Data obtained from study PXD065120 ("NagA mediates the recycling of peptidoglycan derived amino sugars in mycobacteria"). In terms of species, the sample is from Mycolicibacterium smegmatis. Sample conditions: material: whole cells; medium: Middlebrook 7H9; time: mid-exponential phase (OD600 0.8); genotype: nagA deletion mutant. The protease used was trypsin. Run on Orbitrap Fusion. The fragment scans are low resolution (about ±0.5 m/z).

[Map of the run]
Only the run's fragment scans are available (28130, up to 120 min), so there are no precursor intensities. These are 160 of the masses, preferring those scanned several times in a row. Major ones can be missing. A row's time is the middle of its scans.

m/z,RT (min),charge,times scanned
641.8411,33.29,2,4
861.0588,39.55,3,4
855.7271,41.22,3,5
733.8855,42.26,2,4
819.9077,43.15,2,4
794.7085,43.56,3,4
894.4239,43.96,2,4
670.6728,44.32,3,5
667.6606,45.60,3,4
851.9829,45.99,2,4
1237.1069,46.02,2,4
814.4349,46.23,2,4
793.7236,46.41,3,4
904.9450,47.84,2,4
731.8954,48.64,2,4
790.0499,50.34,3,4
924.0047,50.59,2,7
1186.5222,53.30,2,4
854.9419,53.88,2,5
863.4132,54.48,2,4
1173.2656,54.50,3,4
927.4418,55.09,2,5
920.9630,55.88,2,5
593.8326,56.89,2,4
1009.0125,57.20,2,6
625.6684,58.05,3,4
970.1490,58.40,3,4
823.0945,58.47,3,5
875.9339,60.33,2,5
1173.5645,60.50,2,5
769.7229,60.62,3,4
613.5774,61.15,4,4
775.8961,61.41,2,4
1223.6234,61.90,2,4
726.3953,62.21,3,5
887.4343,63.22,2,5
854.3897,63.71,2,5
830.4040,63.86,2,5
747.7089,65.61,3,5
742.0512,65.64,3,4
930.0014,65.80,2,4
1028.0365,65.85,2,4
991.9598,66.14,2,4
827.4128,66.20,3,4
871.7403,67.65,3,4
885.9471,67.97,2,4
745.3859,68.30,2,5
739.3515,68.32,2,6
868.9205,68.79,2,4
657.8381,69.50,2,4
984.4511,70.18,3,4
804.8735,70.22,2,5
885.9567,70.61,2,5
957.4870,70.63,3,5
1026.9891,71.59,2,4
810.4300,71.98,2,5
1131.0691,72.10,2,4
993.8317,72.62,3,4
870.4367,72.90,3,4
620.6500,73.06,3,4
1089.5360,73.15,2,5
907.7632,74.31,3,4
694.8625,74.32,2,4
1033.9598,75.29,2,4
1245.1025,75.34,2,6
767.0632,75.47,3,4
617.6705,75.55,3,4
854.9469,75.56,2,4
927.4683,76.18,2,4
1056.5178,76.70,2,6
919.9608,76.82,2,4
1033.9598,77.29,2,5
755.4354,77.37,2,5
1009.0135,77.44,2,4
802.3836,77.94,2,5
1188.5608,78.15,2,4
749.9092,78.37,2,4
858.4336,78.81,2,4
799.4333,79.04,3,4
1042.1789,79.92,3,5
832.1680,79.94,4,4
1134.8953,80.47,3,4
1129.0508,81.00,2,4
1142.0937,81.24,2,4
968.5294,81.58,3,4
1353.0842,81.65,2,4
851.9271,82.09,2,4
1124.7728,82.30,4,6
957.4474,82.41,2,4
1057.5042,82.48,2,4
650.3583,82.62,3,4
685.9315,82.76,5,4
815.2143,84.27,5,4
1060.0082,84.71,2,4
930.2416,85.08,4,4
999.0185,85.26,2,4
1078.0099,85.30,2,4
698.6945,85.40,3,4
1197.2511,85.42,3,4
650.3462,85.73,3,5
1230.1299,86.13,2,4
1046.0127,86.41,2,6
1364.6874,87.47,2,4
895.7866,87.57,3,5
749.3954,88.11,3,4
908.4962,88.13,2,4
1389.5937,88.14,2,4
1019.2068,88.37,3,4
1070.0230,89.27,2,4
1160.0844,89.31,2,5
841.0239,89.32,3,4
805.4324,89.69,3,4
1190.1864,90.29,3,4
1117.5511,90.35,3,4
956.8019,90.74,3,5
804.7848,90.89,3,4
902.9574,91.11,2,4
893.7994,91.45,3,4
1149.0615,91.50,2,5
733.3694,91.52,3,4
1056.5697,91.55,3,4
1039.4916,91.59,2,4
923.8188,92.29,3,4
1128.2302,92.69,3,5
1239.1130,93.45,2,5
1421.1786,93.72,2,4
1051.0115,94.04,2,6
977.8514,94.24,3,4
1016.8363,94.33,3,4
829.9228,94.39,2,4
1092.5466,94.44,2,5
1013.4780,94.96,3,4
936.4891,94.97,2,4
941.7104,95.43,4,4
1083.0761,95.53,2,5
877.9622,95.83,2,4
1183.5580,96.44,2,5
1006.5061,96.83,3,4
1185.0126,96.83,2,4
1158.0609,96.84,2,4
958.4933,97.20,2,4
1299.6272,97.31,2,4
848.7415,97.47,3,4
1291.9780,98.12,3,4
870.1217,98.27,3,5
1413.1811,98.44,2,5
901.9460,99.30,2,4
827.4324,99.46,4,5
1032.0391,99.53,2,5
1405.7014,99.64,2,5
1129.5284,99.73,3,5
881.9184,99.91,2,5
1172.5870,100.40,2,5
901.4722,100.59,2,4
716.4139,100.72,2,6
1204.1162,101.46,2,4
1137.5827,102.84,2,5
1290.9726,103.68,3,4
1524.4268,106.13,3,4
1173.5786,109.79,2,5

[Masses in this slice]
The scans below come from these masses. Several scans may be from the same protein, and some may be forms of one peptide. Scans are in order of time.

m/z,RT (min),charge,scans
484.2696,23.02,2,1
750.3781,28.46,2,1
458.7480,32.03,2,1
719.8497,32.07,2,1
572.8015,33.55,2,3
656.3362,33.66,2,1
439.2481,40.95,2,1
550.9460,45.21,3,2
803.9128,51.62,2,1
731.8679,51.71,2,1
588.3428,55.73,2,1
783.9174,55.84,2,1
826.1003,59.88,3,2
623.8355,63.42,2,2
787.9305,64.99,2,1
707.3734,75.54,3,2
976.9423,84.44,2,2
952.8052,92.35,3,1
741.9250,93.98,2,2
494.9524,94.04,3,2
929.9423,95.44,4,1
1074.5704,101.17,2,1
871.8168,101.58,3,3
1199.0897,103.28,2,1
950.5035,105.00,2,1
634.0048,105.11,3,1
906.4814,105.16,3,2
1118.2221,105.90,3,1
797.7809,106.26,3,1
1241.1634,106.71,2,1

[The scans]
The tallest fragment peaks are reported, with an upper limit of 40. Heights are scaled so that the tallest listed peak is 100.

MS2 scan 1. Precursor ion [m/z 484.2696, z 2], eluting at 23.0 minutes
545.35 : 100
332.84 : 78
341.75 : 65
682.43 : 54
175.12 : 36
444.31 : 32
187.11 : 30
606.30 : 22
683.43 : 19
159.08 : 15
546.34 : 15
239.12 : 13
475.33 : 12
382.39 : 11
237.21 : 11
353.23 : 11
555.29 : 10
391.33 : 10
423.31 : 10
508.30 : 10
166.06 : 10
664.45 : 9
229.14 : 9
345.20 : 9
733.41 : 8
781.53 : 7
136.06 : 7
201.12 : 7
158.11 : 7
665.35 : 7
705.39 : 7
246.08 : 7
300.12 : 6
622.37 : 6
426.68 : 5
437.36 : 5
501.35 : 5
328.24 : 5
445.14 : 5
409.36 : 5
Annotated peaks: y1+ +R at 175.12, y2+ +A at 246.08, y3+ +V at 345.20, y4+ +V at 444.31, y5+ +T at 545.35, y6+ +H at 682.43, y6++ at 341.75, y7+ +V at 781.53, y7++ at 391.33, y8++ +A at 426.68, b2+ +DA at 187.11, b4+ +VH at 423.31, y1-NH3+ at 158.11, y2-NH3+ at 229.14, y3-NH3+ at 328.24, y6-H2O+ at 664.45, y6-H2O++ at 332.84, y7-H2O++ at 382.39, b7-NH3+ at 705.39, a2+ at 159.08, parent-H2O++ at 475.33, y4+ isotope at 445.14, y5+ isotope at 546.34, y6+ isotope at 683.43
First choice: DAVHTVVAR [near certain, 99%]

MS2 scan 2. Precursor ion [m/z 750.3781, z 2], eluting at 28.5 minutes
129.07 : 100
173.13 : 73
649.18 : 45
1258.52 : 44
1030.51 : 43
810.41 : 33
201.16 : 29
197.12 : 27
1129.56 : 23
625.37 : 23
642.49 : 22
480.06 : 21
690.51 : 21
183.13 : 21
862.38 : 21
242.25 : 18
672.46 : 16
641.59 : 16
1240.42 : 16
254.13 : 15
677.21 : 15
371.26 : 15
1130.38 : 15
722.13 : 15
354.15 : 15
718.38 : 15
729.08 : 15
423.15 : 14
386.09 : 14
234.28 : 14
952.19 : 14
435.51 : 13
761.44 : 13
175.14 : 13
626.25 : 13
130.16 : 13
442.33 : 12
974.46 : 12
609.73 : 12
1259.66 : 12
Annotated peaks: y2+ +SK at 234.28, y6+ at 625.37, y8+ +AN at 810.41, y10+ +GY at 1030.51, y11+ +V at 1129.56, y12+ +E at 1258.52, b2+ +KI at 242.25, b3+ +E at 371.26, b6+ +VGY at 690.51, b7+ +A at 761.44, y1-H2O+ at 129.07, b3-NH3+ at 354.15, b6-H2O+ at 672.46, a4+ at 442.33, y11+ isotope at 1130.38, y12+ isotope at 1259.66
First choice: KIEVGYANGYGNSK [near certain, 99%]

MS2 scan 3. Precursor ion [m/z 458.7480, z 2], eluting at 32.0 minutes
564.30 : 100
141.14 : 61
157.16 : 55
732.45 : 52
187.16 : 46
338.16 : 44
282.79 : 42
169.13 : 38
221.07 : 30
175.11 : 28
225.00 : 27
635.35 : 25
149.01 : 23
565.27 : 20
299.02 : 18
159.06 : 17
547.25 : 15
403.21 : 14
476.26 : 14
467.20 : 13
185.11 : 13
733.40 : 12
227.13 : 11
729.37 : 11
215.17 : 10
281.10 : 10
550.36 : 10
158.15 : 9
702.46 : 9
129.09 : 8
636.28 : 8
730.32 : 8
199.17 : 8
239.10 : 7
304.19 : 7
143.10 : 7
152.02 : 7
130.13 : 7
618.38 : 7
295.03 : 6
Annotated peaks: y1+ +R at 175.11, y2+ +Y at 338.16, y3+ +E at 467.20, y4+ +P at 564.30, y4++ at 282.79, y5+ +A at 635.35, y6+ +P at 732.45, b2+ +AL at 185.11, y4-NH3+ at 547.25, y5-NH3+ at 618.38, a2+ at 157.16, y4+ isotope at 565.27, y5+ isotope at 636.28, y6+ isotope at 733.40
First choice: ALPAPEYR [near certain, 99%]

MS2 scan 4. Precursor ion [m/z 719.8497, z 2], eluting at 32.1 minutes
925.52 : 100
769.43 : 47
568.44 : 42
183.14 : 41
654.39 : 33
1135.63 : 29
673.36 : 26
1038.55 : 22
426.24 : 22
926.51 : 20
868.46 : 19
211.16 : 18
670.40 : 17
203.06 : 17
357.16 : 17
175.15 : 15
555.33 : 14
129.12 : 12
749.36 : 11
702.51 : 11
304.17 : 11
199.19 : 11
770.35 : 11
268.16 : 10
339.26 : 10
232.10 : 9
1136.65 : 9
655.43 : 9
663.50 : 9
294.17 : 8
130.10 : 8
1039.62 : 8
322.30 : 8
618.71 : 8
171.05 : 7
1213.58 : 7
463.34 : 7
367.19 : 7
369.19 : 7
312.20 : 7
Annotated peaks: y2+ +GR at 232.10, y3+ +H at 369.19, y4+ +G at 426.24, y5+ +E at 555.33, y6+ +V at 654.39, y7+ +D at 769.43, y8+ +V at 868.46, y9+ +G at 925.52, y9++ at 463.34, y10+ +I at 1038.55, y11+ +P at 1135.63, y11++ at 568.44, y12++ +T at 618.71, b2+ +SD at 203.06, b3+ +T at 304.17, b7+ at 670.40, y1+ or a2+ at 175.15, y6+ isotope at 655.43, y7+ isotope at 770.35, y9+ isotope at 926.51, y10+ isotope at 1039.62, y11+ isotope at 1136.65
First choice: SDTPIGVDVEGHGR [near certain, 99%]

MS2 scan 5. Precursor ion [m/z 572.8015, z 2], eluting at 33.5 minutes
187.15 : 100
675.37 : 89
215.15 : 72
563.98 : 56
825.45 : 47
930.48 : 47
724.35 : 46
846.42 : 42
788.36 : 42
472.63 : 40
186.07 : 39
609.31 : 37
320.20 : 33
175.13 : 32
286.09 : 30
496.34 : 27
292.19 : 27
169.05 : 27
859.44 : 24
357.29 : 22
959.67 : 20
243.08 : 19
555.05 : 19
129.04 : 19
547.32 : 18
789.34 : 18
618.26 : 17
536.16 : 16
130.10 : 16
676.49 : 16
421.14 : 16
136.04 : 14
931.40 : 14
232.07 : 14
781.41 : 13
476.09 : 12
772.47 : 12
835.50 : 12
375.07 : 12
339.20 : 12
Annotated peaks: y1+ +R at 175.13, y2+ +G at 232.07, y5+ +GEE at 547.32, y6+ +A at 618.26, y7+ +G at 675.37, y8+ +L at 788.36, y9+ +A at 859.44, y10+ +A at 930.48, b2+ +TI at 215.15, b3+ +A at 286.09, b4+ +A at 357.29, b4-H2O+ at 339.20, a2+ at 187.15, parent-H2O++ at 563.98, y7+ isotope at 676.49, y8+ isotope at 789.34, y10+ isotope at 931.40
First choice: TIAALGAGEEGR [near certain, 99%]

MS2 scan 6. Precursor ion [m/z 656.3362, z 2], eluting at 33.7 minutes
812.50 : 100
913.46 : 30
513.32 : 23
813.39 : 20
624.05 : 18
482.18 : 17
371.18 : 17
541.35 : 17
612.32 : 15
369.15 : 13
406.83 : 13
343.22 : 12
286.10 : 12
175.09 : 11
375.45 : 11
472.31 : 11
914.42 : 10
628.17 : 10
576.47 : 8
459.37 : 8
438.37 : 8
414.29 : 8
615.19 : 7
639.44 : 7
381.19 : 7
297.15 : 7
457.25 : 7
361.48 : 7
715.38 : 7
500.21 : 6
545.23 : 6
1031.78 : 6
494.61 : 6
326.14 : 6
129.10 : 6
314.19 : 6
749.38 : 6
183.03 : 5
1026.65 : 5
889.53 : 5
Annotated peaks: y1+ +R at 175.09, y3+ +PA at 343.22, y4+ +A at 414.29, y5+ +V at 513.32, y7+ +SD at 715.38, y8+ +P at 812.50, y8++ at 406.83, y9+ +T at 913.46, y9++ at 457.25, y10+ +L at 1026.65, b5+ at 286.10, b7+ +LT at 500.21, y3-NH3+ at 326.14, b6-H2O+ at 381.19, b7-H2O+ at 482.18, a6+ at 371.18, y14++ or y6+ at 628.17, y8+ isotope at 813.39, y9+ isotope at 914.42
First choice: GGGGGLTPSDVAPAR [near certain, 99%]

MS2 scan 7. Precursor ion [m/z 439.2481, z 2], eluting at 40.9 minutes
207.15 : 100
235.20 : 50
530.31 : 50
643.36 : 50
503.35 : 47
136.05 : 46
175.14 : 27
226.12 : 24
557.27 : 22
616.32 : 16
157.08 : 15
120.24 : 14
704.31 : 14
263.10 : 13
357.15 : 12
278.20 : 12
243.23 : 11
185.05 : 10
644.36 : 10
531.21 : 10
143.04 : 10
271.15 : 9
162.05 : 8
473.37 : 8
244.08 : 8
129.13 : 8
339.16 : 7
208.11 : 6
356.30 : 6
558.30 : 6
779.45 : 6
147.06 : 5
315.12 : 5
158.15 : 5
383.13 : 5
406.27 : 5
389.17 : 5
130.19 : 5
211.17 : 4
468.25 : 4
Annotated peaks: y1+ +R at 175.14, y4+ +GQI at 473.37, y5+ +G at 530.31, y6+ +L at 643.36, b2+ +SF at 235.20, y1-H2O+ at 157.08, y2-NH3+ at 271.15, a2+ at 207.15, immonium F at 120.24, y5+ isotope at 531.21, y6+ isotope at 644.36
First choice: SFLGGQIR [near certain, 99%]

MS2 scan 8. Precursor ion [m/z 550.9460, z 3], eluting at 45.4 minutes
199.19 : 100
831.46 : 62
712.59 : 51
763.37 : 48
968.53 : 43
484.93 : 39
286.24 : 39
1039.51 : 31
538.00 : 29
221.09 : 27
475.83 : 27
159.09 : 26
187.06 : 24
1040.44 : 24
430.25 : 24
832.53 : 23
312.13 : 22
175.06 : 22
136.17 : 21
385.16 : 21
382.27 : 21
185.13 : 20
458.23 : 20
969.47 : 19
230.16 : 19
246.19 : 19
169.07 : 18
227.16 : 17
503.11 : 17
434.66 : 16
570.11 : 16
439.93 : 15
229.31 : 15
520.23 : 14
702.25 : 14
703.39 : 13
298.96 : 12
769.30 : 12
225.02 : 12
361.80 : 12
Annotated peaks: y1+ +R at 175.06, y2+ +A at 246.19, y4+ +PD at 458.23, y7+ +PAH at 763.37, y7++ at 382.27, y8++ +D at 439.93, y10++ +PV at 538.00, b2+ +TG at 159.09, b3+ +A at 230.16, immonium Y at 136.17
First choice: TGAAYLPVDPAHPDAR [near certain, 99%]

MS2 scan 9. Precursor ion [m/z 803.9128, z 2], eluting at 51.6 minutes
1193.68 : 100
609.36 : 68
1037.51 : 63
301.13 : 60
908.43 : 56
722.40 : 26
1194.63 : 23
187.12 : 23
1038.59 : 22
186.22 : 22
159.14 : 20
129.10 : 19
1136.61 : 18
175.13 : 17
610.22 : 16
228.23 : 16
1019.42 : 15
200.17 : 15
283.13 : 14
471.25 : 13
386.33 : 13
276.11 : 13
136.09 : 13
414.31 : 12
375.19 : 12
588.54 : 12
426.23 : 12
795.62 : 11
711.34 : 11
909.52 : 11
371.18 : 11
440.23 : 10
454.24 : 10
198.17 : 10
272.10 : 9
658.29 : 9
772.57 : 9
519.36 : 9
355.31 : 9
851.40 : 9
Annotated peaks: y1+ +R at 175.13, y2+ +T at 276.11, y3+ +V at 375.19, y5+ +PH at 609.36, y6+ +I at 722.40, y7+ +E at 851.40, y7++ at 426.23, y8+ +G at 908.43, y9+ +E at 1037.51, y9++ at 519.36, y10+ +V at 1136.61, y11+ +G at 1193.68, y13++ +NI at 711.34, b2+ +DA at 187.12, b3+ +N at 301.13, b4+ +I at 414.31, b5+ +G at 471.25, b3-H2O+ at 283.13, b5-NH3+ at 454.24, a2+ at 159.14, y5+ isotope at 610.22, y8+ isotope at 909.52, y9+ isotope at 1038.59, y11+ isotope at 1194.63
First choice: DANIGVEGEIPHVTR [near certain, 99%]

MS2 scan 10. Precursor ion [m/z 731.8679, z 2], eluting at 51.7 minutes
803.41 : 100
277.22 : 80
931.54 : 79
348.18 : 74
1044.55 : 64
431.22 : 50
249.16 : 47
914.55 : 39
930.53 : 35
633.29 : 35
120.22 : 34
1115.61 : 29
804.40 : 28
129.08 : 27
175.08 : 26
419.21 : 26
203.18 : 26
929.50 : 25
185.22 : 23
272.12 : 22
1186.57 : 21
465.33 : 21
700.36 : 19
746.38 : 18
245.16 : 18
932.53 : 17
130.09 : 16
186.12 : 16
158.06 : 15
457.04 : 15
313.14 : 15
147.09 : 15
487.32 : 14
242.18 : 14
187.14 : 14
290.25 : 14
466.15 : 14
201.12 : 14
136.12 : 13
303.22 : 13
Annotated peaks: y1+ +R at 175.08, y2+ +Q at 303.22, y3+ +Q at 431.22, y5+ +SD at 633.29, y6+ +L at 746.38, y7+ +G at 803.41, y8+ +Q at 931.54, y9+ +L at 1044.55, y10+ +A at 1115.61, y11+ +A at 1186.57, b2+ +FE at 277.22, b3+ +A at 348.18, b4+ +A at 419.21, y1-NH3+ at 158.06, b7-NH3+ at 700.36, a2+ at 249.16, y7+ isotope at 804.40, y8+ isotope at 932.53
First choice: FEAALQGLSDQQR [near certain, 99%]

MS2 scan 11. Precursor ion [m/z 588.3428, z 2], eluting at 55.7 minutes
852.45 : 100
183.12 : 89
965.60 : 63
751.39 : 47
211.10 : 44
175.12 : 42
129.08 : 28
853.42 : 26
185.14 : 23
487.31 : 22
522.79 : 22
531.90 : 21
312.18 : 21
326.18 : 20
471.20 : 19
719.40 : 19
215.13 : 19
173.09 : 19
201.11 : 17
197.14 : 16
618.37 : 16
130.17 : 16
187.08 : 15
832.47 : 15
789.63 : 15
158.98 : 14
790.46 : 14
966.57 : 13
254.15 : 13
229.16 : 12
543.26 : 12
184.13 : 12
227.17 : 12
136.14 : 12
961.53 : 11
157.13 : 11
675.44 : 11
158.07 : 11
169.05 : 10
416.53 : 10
Annotated peaks: y1+ +R at 175.12, y4+ +IQA at 487.31, y6+ +YT at 751.39, y7+ +T at 852.45, y8+ +L at 965.60, y9++ +P at 531.90, b2+ +LP at 211.10, y1-H2O+ at 157.13, y2-NH3+ at 229.16, a2+ at 183.12, immonium Y at 136.14, y7+ isotope at 853.42, y8+ isotope at 966.57
First choice: LPLTYTIQAR [very likely, 90%]

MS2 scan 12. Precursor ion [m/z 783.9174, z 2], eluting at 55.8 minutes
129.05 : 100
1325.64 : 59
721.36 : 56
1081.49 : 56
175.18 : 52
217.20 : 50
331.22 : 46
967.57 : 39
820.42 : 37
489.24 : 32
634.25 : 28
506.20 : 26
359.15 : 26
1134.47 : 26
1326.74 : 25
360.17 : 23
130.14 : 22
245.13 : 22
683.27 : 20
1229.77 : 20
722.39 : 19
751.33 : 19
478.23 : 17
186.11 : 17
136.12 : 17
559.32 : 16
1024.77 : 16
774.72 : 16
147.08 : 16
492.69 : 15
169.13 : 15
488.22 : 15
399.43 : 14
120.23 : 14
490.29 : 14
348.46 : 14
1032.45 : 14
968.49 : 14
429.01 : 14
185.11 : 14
Annotated peaks: y1+ +R at 175.18, y3+ +VG at 331.22, y6+ +TSD at 634.25, y7+ +S at 721.36, y8+ +V at 820.42, y9+ +F at 967.57, y10+ +N at 1081.49, y12+ +PF at 1325.64, immonium F at 120.23, y7+ isotope at 722.39, y9+ isotope at 968.49, y12+ isotope at 1326.74
First choice: LKPFNFVSTSDVGR [near certain, 98%]

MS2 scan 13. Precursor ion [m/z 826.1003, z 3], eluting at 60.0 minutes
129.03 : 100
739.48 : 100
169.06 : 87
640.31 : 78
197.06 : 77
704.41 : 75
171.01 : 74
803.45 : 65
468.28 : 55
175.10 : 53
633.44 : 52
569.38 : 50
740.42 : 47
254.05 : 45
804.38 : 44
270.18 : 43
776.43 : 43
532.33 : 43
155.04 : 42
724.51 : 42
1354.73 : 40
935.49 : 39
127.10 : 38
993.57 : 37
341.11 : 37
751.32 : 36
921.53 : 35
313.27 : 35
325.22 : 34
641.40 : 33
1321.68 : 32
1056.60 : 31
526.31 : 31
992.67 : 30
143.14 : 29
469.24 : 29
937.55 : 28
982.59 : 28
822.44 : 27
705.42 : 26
Annotated peaks: y1+ +R at 175.10, y4+ +PIM(+15.99) at 532.33, y5+ +T at 633.44, y6+ +A at 704.41, y7+ +V at 803.45, y10+ +GPV at 1056.60, b3+ +VAV at 270.18, b4+ +A at 341.11, b9+ at 822.44, b10+ +V at 921.53, b14+ at 1321.68, b16++ +VG at 739.48, y9-NH3+ at 982.59, a2+ at 143.14, y6+ isotope at 705.42, y7+ isotope at 804.38
First choice: VAVAAGESHVVDEGVGPVVATPIM(+15.99)R [near certain, 99%]

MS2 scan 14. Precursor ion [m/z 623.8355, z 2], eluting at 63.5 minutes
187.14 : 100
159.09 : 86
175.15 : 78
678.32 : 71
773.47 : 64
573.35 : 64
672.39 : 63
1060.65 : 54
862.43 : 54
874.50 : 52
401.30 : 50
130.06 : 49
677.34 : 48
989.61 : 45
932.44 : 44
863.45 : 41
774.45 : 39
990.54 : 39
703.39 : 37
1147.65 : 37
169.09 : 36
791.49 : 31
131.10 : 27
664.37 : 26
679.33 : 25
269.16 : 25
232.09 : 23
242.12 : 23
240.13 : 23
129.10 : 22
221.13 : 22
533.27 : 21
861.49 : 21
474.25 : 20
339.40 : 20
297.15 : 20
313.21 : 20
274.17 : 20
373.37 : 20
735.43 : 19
Annotated peaks: y1+ +R at 175.15, y3+ +LL at 401.30, y5+ +GD at 573.35, y6+ +V at 672.39, y7+ +T at 773.47, y8+ +T at 874.50, y9+ +D at 989.61, y10+ +A at 1060.65, y11+ +S at 1147.65, b2+ +VS at 187.14, b4+ +AD at 373.37, b5+ +T at 474.25, b2-H2O+ at 169.09, b3-H2O+ at 240.13, a2+ at 159.09, y7+ isotope at 774.45
First choice: VSADTTVGDLLR [near certain, 99%]

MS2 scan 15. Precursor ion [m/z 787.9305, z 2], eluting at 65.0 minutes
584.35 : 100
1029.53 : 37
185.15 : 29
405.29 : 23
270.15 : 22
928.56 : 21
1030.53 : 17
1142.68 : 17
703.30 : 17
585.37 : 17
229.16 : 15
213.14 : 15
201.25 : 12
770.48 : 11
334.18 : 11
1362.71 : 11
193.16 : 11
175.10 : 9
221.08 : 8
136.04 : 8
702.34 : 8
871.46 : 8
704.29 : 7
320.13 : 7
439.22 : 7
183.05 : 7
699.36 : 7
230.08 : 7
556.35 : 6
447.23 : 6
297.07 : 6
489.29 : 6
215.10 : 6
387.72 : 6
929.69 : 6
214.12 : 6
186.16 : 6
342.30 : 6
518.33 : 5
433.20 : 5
Annotated peaks: y1+ +R at 175.10, y5+ at 584.35, y6+ +D at 699.36, y7+ +A at 770.48, y8+ +T at 871.46, y9+ +G at 928.56, y10+ +T at 1029.53, y11+ +I at 1142.68, y13+ +GY at 1362.71, b2+ +LV at 213.14, b3+ +G at 270.15, b4+ +Y at 433.20, a2+ at 185.15, a4+ at 405.29, a5+ at 518.33, immonium Y at 136.04, y5+ isotope at 585.37, y9+ isotope at 929.69, y10+ isotope at 1030.53
First choice: LVGYITGTADPAQLR [near certain, 99%]

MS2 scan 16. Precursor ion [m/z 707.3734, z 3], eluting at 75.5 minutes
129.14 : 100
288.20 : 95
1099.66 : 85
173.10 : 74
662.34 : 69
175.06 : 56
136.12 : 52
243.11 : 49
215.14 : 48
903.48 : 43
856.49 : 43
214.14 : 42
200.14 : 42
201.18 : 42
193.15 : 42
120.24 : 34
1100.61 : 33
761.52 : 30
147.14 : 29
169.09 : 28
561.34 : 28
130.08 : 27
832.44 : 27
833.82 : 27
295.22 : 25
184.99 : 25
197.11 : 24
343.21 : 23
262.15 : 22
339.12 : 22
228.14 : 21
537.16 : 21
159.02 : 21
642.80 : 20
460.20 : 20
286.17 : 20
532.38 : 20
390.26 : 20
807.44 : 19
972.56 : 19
Annotated peaks: y1+ +R at 175.06, y2+ +L at 288.20, y4+ +GD at 460.20, y5+ +T at 561.34, y6+ +T at 662.34, y7+ +V at 761.52, y8+ +A at 832.44, y9+ +A at 903.48, y11+ +PV at 1099.66, b2+ +LE at 243.11, b3+ +F at 390.26, b4+ +M(+15.99) at 537.16, a2+ at 215.14, immonium F at 120.24, y11+ isotope at 1100.61
First choice: LEFM(+15.99)LGDAKPVAAVTTGDLR [near certain, 99%]

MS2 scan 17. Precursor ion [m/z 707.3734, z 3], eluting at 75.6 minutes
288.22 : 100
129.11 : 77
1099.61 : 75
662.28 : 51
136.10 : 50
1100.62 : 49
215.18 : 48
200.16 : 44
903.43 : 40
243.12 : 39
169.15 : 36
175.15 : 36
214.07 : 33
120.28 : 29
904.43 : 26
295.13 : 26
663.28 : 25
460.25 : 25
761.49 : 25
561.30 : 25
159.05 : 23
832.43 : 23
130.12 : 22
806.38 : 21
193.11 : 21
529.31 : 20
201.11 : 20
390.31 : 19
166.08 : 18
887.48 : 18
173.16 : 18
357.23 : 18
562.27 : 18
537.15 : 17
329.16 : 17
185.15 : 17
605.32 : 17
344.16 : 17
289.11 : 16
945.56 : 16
The same precursor as scan 16 and at about the same time. The peaks in common include that scan's y2+, y4+, y5+, y6+, y7+, y8+, y9+ and y11+.
Annotated peaks: y1+ +R at 175.15, y2+ +L at 288.22, y4+ +GD at 460.25, y5+ +T at 561.30, y6+ +T at 662.28, y7+ +V at 761.49, y8+ +A at 832.43, y9+ +A at 903.43, y11+ +PV at 1099.61, b2+ +LE at 243.12, b3+ +F at 390.31, b4+ +M(+15.99) at 537.15, y12-H2O++ at 605.32, a2+ at 215.18, y6+ isotope at 663.28, y9+ isotope at 904.43, y11+ isotope at 1100.62
First choice: LEFM(+15.99)LGDAKPVAAVTTGDLR [near certain, 99%]

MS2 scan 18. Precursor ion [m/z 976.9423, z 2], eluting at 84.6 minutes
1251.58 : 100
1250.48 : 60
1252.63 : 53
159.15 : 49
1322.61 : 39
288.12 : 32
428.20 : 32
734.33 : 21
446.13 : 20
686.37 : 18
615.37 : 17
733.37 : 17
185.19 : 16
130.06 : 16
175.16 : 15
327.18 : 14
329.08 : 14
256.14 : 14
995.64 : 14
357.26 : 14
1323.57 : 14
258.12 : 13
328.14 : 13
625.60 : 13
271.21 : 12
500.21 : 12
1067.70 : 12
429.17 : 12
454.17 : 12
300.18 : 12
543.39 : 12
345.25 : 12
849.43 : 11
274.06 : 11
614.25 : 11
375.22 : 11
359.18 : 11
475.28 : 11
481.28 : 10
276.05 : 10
Annotated peaks: y1+ +R at 175.16, y2+ +T at 276.05, y4+ +QA at 475.28, y6+ +EE at 733.37, y8+ +FD at 995.64, y11+ +PSA at 1250.48, b3+ +ASW at 345.25, b4+ +T at 446.13, y2-H2O+ at 258.12, y3-H2O+ at 329.08, b3-H2O+ at 327.18, b4-H2O+ at 428.20, b5-H2O+ at 614.25, b4-H2O+ isotope at 429.17
First choice: ASWTWAPSAFDEEQATR [near certain, 99%]

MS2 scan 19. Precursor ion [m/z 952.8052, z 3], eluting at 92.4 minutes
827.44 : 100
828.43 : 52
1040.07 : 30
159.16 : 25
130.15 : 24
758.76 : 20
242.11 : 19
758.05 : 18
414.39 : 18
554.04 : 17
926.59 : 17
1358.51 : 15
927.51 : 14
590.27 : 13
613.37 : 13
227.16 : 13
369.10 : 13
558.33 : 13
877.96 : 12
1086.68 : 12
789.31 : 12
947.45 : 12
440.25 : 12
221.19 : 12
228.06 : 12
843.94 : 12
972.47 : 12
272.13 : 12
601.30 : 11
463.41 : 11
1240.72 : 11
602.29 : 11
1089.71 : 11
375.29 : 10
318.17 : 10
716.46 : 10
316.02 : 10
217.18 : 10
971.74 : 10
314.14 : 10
Annotated peaks: y7+ at 601.30, y9+ +PE at 827.44, y9++ at 414.39, y10+ +V at 926.59, b5+ at 613.37, b8+ +TQE at 971.74, b9+ +D at 1086.68, b12++ +TDE at 716.46, b14-H2O++ at 843.94, a2+ at 242.11, immonium W at 159.16, y9+ isotope at 828.43
First choice: LRVEDTQEDTDEWSLLVPEAGAVGAR [very likely, 90%]

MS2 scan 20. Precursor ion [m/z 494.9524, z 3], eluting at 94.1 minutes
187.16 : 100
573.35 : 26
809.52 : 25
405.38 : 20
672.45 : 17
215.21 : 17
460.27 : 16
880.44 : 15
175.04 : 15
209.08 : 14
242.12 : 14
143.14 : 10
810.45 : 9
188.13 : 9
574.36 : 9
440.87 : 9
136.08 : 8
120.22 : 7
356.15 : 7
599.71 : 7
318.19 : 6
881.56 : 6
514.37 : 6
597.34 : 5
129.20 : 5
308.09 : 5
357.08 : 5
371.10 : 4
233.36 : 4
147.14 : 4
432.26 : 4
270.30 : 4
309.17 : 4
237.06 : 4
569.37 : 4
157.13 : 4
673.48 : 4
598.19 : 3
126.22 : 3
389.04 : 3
Annotated peaks: y1+ +R at 175.04, y4+ +GVE at 460.27, y5+ +L at 573.35, y6+ +V at 672.45, y7+ +H at 809.52, y7++ at 405.38, y8+ +A at 880.44, y8++ at 440.87, y9++ +F at 514.37, b2+ +TL at 215.21, y1-H2O+ at 157.13, a2+ at 187.16, immonium F at 120.22, y5+ isotope at 574.36, y6+ isotope at 673.48, y7+ isotope at 810.45, y8+ isotope at 881.56
First choice: TLAGIFAHVLGVER [near certain, 99%]

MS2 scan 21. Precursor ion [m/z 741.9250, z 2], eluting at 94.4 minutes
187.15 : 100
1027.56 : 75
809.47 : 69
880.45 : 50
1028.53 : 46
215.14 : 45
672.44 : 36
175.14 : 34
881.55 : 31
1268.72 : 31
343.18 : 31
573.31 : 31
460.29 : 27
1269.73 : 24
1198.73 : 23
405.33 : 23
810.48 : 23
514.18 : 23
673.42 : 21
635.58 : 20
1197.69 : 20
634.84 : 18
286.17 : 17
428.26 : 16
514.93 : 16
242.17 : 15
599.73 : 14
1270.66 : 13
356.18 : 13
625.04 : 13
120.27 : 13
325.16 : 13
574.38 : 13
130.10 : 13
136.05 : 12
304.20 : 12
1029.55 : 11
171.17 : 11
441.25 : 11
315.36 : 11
Same neutral mass as scan 20, at another charge and at about the same time. Shared peaks include scan 20's y1+, y4+, y5+, y6+, y7+, y7++, y8+ and y9++.
Annotated peaks: y1+ +R at 175.14, y2+ +E at 304.20, y4+ +GV at 460.29, y5+ +L at 573.31, y6+ +V at 672.44, y7+ +H at 809.47, y7++ at 405.33, y8+ +A at 880.45, y9+ +F at 1027.56, y9++ at 514.18, y11+ +GI at 1197.69, y12+ +A at 1268.72, y12++ at 634.84, b2+ +TL at 215.14, b3+ +A at 286.17, b4+ +G at 343.18, b4-H2O+ at 325.16, a2+ at 187.15, a5+ at 428.26, immonium F at 120.27, y5+ isotope at 574.38, y7+ isotope at 810.48, y8+ isotope at 881.55, y9+ isotope at 1028.53, y12+ isotope at 1269.73
First choice: TLAGIFAHVLGVER [near certain, 99%]

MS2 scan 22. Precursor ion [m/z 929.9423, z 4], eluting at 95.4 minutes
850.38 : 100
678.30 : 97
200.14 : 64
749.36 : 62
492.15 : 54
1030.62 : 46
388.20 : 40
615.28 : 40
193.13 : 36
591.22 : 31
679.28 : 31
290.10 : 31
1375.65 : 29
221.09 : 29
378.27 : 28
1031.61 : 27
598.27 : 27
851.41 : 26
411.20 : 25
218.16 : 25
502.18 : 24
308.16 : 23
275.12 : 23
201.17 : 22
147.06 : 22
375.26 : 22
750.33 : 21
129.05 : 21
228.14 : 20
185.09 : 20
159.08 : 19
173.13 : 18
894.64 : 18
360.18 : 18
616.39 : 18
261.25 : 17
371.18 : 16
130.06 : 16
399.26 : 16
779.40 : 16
Annotated peaks: y4+ at 492.15, y24++ at 1375.65, y2-H2O+ at 228.14, y6-H2O+ at 749.36, b4-H2O+ at 411.20, a2+ or y3++ at 173.13, y6-H2O+ isotope at 750.33
First choice: VTDIHC(+57.02)QLTGAPDTFVNVVFREYTEGDC(+57.02)FVAR [long shot, 30%] or other [likely, 70%]

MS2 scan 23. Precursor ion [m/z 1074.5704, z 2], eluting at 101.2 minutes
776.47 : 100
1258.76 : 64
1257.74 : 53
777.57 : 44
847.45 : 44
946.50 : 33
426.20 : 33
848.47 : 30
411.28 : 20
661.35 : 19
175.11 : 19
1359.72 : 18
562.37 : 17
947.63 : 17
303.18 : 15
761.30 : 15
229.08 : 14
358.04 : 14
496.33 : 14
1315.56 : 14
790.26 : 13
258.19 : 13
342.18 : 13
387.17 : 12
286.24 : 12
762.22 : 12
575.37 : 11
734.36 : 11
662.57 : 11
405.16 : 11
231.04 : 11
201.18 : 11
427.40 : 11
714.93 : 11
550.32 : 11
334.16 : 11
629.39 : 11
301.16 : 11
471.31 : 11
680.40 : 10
Annotated peaks: y1+ +R at 175.11, y4+ +PGP at 426.20, y8+ at 776.47, y9+ +A at 847.45, y10+ +V at 946.50, y13+ +PTL at 1257.74, y13++ at 629.39, b2+ +EV at 229.08, b3+ +L at 342.18, b7+ at 790.26, b5-H2O+ at 496.33, a2+ at 201.18, b6+ or y7-H2O+ at 661.35, y8+ isotope at 777.57, y9+ isotope at 848.47, y10+ isotope at 947.63
First choice: EVLDGFETPTLVAPPGVPGPR [near certain, 99%]

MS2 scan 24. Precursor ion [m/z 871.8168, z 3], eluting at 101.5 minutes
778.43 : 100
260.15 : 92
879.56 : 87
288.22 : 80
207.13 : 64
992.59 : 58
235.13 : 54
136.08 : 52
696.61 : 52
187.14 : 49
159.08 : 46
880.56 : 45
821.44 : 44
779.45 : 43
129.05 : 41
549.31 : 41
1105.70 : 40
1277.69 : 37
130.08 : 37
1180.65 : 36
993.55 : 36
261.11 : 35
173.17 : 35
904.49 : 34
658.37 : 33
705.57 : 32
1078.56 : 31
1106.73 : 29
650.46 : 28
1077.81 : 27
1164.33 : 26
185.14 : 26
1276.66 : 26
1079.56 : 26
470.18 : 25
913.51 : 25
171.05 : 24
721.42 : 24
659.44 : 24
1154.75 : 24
Annotated peaks: y5+ at 549.31, y6+ +T at 650.46, y7+ +A at 721.42, y8+ +G at 778.43, y9+ +T at 879.56, y10+ +L at 992.59, y11+ +L at 1105.70, b12+ at 1180.65, b14++ +QT at 705.57, b5-H2O+ at 470.18, b8-NH3+ at 821.44, b2+ or y3++ at 173.17, y8+ isotope at 779.45, y9+ isotope at 880.56, y10+ isotope at 993.55, y11+ isotope at 1106.73
First choice: TATTLPRPDGAVQTVLLTGATGFLGR [very likely, 90%]

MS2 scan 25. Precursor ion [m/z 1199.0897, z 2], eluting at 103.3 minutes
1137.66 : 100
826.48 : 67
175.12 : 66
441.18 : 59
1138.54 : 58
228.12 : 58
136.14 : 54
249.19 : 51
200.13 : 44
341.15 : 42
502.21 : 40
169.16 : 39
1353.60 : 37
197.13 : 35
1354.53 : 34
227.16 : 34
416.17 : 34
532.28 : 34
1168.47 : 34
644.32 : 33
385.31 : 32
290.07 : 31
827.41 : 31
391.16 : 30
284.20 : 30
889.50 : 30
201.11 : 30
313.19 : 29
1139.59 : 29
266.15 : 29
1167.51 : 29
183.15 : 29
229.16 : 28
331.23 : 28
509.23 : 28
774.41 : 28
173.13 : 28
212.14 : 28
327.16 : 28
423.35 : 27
Annotated peaks: y1+ +R at 175.12, y7+ at 826.48, y10+ +PTI at 1137.66, b3+ +YLN at 391.16, y3-H2O+ at 327.16, a2+ at 249.19, y7+ isotope at 827.41, y10+ isotope at 1138.54
First choice: YLNPEVDLGGSDPTIGFNYLGR [toss-up, 60%] or other [toss-up, 40%]

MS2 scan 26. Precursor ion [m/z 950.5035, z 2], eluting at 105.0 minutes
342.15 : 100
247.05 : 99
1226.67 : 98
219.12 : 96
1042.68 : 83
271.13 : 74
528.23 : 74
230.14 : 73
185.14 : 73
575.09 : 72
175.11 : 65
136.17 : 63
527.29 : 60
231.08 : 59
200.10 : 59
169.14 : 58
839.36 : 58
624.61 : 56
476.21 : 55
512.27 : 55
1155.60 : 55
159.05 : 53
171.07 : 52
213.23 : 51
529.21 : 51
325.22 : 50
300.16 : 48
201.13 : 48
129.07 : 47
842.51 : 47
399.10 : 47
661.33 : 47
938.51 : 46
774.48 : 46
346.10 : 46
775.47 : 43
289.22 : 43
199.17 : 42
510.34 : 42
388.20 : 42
Annotated peaks: y3+ +AAK at 289.22, y4+ +V at 388.20, y8+ at 842.51, y10+ +AE at 1042.68, y11+ +L at 1155.60, y12+ +A at 1226.67, b2+ +DM at 247.05, b3+ +V at 346.10, b6+ +TGA at 575.09, y1-H2O+ at 129.07, y2-H2O+ at 200.10, y3-H2O+ at 271.13, a2+ at 219.12
First choice: DMVTGAVALAEFAHVVAAK [near certain, 99%]

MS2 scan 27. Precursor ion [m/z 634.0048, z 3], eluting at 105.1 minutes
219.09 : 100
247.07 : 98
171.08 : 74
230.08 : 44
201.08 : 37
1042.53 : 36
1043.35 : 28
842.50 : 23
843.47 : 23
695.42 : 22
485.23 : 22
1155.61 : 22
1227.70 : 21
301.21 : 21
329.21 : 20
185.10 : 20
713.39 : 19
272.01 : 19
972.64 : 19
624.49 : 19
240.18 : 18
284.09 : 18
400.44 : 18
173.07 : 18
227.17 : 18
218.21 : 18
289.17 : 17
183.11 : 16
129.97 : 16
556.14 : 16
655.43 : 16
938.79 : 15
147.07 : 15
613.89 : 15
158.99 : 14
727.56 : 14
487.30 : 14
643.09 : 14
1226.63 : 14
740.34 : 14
Same neutral mass as scan 26, in a different charge state and at about the same time. Shared peaks include that scan's b2+, y3+, y8+, y10+, y11+ and y12+.
Annotated peaks: y1+ +K at 147.07, y2+ +A at 218.21, y3+ +A at 289.17, y5+ +VV at 487.30, y6+ +H at 624.49, y7+ +A at 695.42, y8+ +F at 842.50, y10+ +AE at 1042.53, y11+ +L at 1155.61, y12+ +A at 1226.63, y12++ at 613.89, y15++ +GAV at 727.56, y15+++ at 485.23, b2+ +DM at 247.07, y2-NH3+ at 201.08, a2+ at 219.09, y10+ isotope at 1043.35
First choice: DMVTGAVALAEFAHVVAAK [near certain, 99%]

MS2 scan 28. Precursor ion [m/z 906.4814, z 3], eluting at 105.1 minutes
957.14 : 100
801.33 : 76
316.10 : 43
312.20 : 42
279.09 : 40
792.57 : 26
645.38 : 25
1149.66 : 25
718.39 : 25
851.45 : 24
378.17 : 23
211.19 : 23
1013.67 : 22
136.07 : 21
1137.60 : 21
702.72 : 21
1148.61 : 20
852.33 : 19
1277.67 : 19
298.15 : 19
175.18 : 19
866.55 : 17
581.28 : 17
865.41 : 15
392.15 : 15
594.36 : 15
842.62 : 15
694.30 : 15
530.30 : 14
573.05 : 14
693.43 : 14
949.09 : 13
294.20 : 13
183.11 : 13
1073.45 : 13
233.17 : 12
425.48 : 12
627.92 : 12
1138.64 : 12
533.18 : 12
Annotated peaks: y1+ +R at 175.18, y5+ at 581.28, y6+ +H at 718.39, y7+ +F at 865.41, y10+ +GLL at 1148.61, y14++ at 801.33, y15++ +T at 851.45, y23++ at 1277.67, b2+ +YD at 279.09, b3+ +V at 378.17, b5+ +TD at 594.36, b6+ +V at 693.43, y15-H2O++ at 842.62, y12++ or y19-H2O+++ at 702.72, immonium Y at 136.07
First choice: YDVTDVLPLTPVQQGLLFHSTFAR [near certain, 99%]

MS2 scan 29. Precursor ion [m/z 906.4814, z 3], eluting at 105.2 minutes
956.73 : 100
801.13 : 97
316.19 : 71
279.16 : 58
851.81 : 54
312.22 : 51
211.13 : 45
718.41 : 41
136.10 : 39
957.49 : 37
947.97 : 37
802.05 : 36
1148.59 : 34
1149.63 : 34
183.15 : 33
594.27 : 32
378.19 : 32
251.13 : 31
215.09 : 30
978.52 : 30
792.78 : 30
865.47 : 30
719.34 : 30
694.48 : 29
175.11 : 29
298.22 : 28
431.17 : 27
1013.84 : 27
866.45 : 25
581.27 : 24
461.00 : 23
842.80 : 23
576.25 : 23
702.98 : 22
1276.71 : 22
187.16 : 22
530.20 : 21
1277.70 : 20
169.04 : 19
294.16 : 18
Same precursor as scan 28 and at about the same time. Recurring here: that scan's b5+, y1+, y5+, y6+, y7+, y10+, y14++ and y15++.
Annotated peaks: y1+ +R at 175.11, y5+ at 581.27, y6+ +H at 718.41, y7+ +F at 865.47, y8+ +L at 978.52, y10+ +GL at 1148.59, y11+ +Q at 1276.71, y12++ +Q at 702.98, y14++ +PV at 801.13, y15++ +T at 851.81, y17++ +PL at 956.73, b2+ +YD at 279.16, b3+ +V at 378.19, b5+ +TD at 594.27, b5-H2O+ at 576.25, a2+ at 251.13, immonium Y at 136.10
First choice: YDVTDVLPLTPVQQGLLFHSTFAR [near certain, 99%]

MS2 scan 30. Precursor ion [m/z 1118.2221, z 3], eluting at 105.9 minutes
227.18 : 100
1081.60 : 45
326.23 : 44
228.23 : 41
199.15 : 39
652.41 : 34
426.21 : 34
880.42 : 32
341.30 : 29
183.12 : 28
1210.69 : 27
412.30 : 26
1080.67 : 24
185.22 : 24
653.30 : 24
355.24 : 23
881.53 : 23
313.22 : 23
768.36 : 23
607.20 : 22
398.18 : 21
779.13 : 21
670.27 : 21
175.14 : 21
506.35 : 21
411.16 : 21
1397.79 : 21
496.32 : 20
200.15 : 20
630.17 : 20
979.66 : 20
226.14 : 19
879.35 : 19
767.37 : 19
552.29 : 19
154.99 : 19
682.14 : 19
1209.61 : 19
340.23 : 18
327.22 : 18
Annotated peaks: b4+ at 398.18, b16++ at 879.35, y3-H2O+ at 355.24, b7-H2O+ at 768.36, b22-H2O++ at 1210.69
First choice: GENPLFQSHMWDGSAVPIDENLTIAQELLK [toss-up, 60%] or other [toss-up, 40%]

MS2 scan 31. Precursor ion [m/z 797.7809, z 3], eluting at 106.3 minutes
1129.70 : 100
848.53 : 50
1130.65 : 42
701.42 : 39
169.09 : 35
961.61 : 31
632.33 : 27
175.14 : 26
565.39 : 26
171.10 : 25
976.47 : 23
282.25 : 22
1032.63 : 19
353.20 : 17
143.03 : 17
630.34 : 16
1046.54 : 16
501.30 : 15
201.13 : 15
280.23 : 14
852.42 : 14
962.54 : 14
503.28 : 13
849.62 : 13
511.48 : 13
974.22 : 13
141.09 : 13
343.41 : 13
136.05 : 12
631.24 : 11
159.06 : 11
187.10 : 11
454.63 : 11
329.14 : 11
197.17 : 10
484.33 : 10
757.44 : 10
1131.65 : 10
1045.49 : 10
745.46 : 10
Annotated peaks: y1+ +R at 175.14, y3++ +VV at 187.10, y4+ +Q at 501.30, y5+ +E at 630.34, y6+ +A at 701.42, y7+ +F at 848.53, y8+ +L at 961.61, y9+ +A at 1032.63, y10+ +P at 1129.70, y10++ at 565.39, b2+ +AV at 171.10, b9+ at 852.42, b13++ at 632.33, y4-NH3+ at 484.33, y7+ isotope at 849.62, y8+ isotope at 962.54, y10+ isotope at 1130.65
First choice: AVLTDPGPTPVTIPALFAEQVVR [near certain, 99%]

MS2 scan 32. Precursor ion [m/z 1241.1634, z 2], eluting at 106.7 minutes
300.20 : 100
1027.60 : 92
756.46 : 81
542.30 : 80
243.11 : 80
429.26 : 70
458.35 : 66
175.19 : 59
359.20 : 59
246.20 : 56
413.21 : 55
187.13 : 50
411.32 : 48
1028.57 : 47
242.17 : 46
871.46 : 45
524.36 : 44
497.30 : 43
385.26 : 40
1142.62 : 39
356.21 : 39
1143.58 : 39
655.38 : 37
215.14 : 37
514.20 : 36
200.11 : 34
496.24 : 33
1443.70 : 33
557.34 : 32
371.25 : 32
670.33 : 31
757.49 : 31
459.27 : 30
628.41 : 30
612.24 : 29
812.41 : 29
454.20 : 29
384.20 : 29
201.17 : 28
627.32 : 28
Annotated peaks: y1+ +R at 175.19, y2+ +A at 246.20, y3+ +I at 359.20, y4+ +V at 458.35, y5+ +V at 557.34, y6+ +A at 628.41, y7+ +Q at 756.46, y8+ +D at 871.46, y10+ +GV at 1027.60, y11+ +D at 1142.62, y14+ +SDV at 1443.70, b2+ +IE at 243.11, b3+ +L at 356.21, b4+ +G at 413.21, b5+ +E at 542.30, b6+ +I at 655.38, y12-H2O++ at 612.24, b5-H2O+ at 524.36, a2+ at 215.14, a4+ at 385.26, a6+ at 627.32, y7+ isotope at 757.49, y10+ isotope at 1028.57
First choice: IELGEIQAALSDVDGVDQAVVIAR [near certain, 99%]

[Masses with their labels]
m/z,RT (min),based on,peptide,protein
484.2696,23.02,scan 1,DAVHTVVAR,mps2
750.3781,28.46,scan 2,KIEVGYANGYGNSK,mps2
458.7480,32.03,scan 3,ALPAPEYR,mps2
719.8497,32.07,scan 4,SDTPIGVDVEGHGR,mps2
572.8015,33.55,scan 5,TIAALGAGEEGR,fba
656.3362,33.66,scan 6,GGGGGLTPSDVAPAR,mps2
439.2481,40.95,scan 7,SFLGGQIR,"Cis-3-chloroacrylic acid dehalogenase, putative (A0QXM8)"
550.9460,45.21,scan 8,TGAAYLPVDPAHPDAR,mps2
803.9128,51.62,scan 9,DANIGVEGEIPHVTR,mps2
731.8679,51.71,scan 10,FEAALQGLSDQQR,mps2
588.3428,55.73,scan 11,LPLTYTIQAR,Methyltransferase type 11 (I7FWK6)
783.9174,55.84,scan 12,LKPFNFVSTSDVGR,mps2
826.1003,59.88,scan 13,VAVAAGESHVVDEGVGPVVATPIM(+15.99)R,mps2
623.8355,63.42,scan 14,VSADTTVGDLLR,mps2
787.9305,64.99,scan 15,LVGYITGTADPAQLR,mps2
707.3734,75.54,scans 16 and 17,LEFM(+15.99)LGDAKPVAAVTTGDLR,mps2
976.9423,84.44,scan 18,ASWTWAPSAFDEEQATR,mps2
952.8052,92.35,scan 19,LRVEDTQEDTDEWSLLVPEAGAVGAR,mps2
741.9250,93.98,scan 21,TLAGIFAHVLGVER,mps2
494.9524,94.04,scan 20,TLAGIFAHVLGVER,mps2
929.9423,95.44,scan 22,VTDIHC(+57.02)QLTGAPDTFVNVVFREYTEGDC(+57.02)FVAR (only a guess),"Cis-3-chloroacrylic acid dehalogenase, putative (A0QXM8), if the peptide is right"
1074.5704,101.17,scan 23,EVLDGFETPTLVAPPGVPGPR,mps2
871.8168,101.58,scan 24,TATTLPRPDGAVQTVLLTGATGFLGR,mps2
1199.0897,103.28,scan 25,YLNPEVDLGGSDPTIGFNYLGR (uncertain),"mps2, if the peptide is right"
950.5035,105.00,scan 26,DMVTGAVALAEFAHVVAAK,fba
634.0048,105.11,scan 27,DMVTGAVALAEFAHVVAAK,fba
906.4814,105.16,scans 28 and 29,YDVTDVLPLTPVQQGLLFHSTFAR,mps2
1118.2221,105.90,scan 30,GENPLFQSHMWDGSAVPIDENLTIAQELLK (uncertain),"fba, if the peptide is right"
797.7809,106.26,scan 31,AVLTDPGPTPVTIPALFAEQVVR,mps2
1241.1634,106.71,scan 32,IELGEIQAALSDVDGVDQAVVIAR,mps2

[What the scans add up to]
- Scans 1, 2, 3, 4, 6, 8, 9, 10, 12, 13, 14, 15, 16, 17, 18, 19, 20, 21, 23, 24, 28, 29, 31 and 32: 21 peptides of Linear gramicidin synthetase subunit D (mps2, Q3L891). These scans cover residues 31-53, 114-129, 470-484, 518-525, 602-626, 671-696, 871-884, 1026-1042, 1060-1074, 1087-1110, 1136-1144, 1278-1298, 1378-1389, 1624-1643, 1932-1955, 2034-2047, 2139-2164, 2284-2297, 2318-2331, 2477-2489 and 2529-2543 of its 2559 residues. Scan 25 may belong here too.
- Scans 5, 26 and 27: 2 peptides of Fructose-bisphosphate aldolase (fba, I7G2B1). These scans cover residues 67-85 and 190-201 of its 345 residues. Scan 30 may belong here too.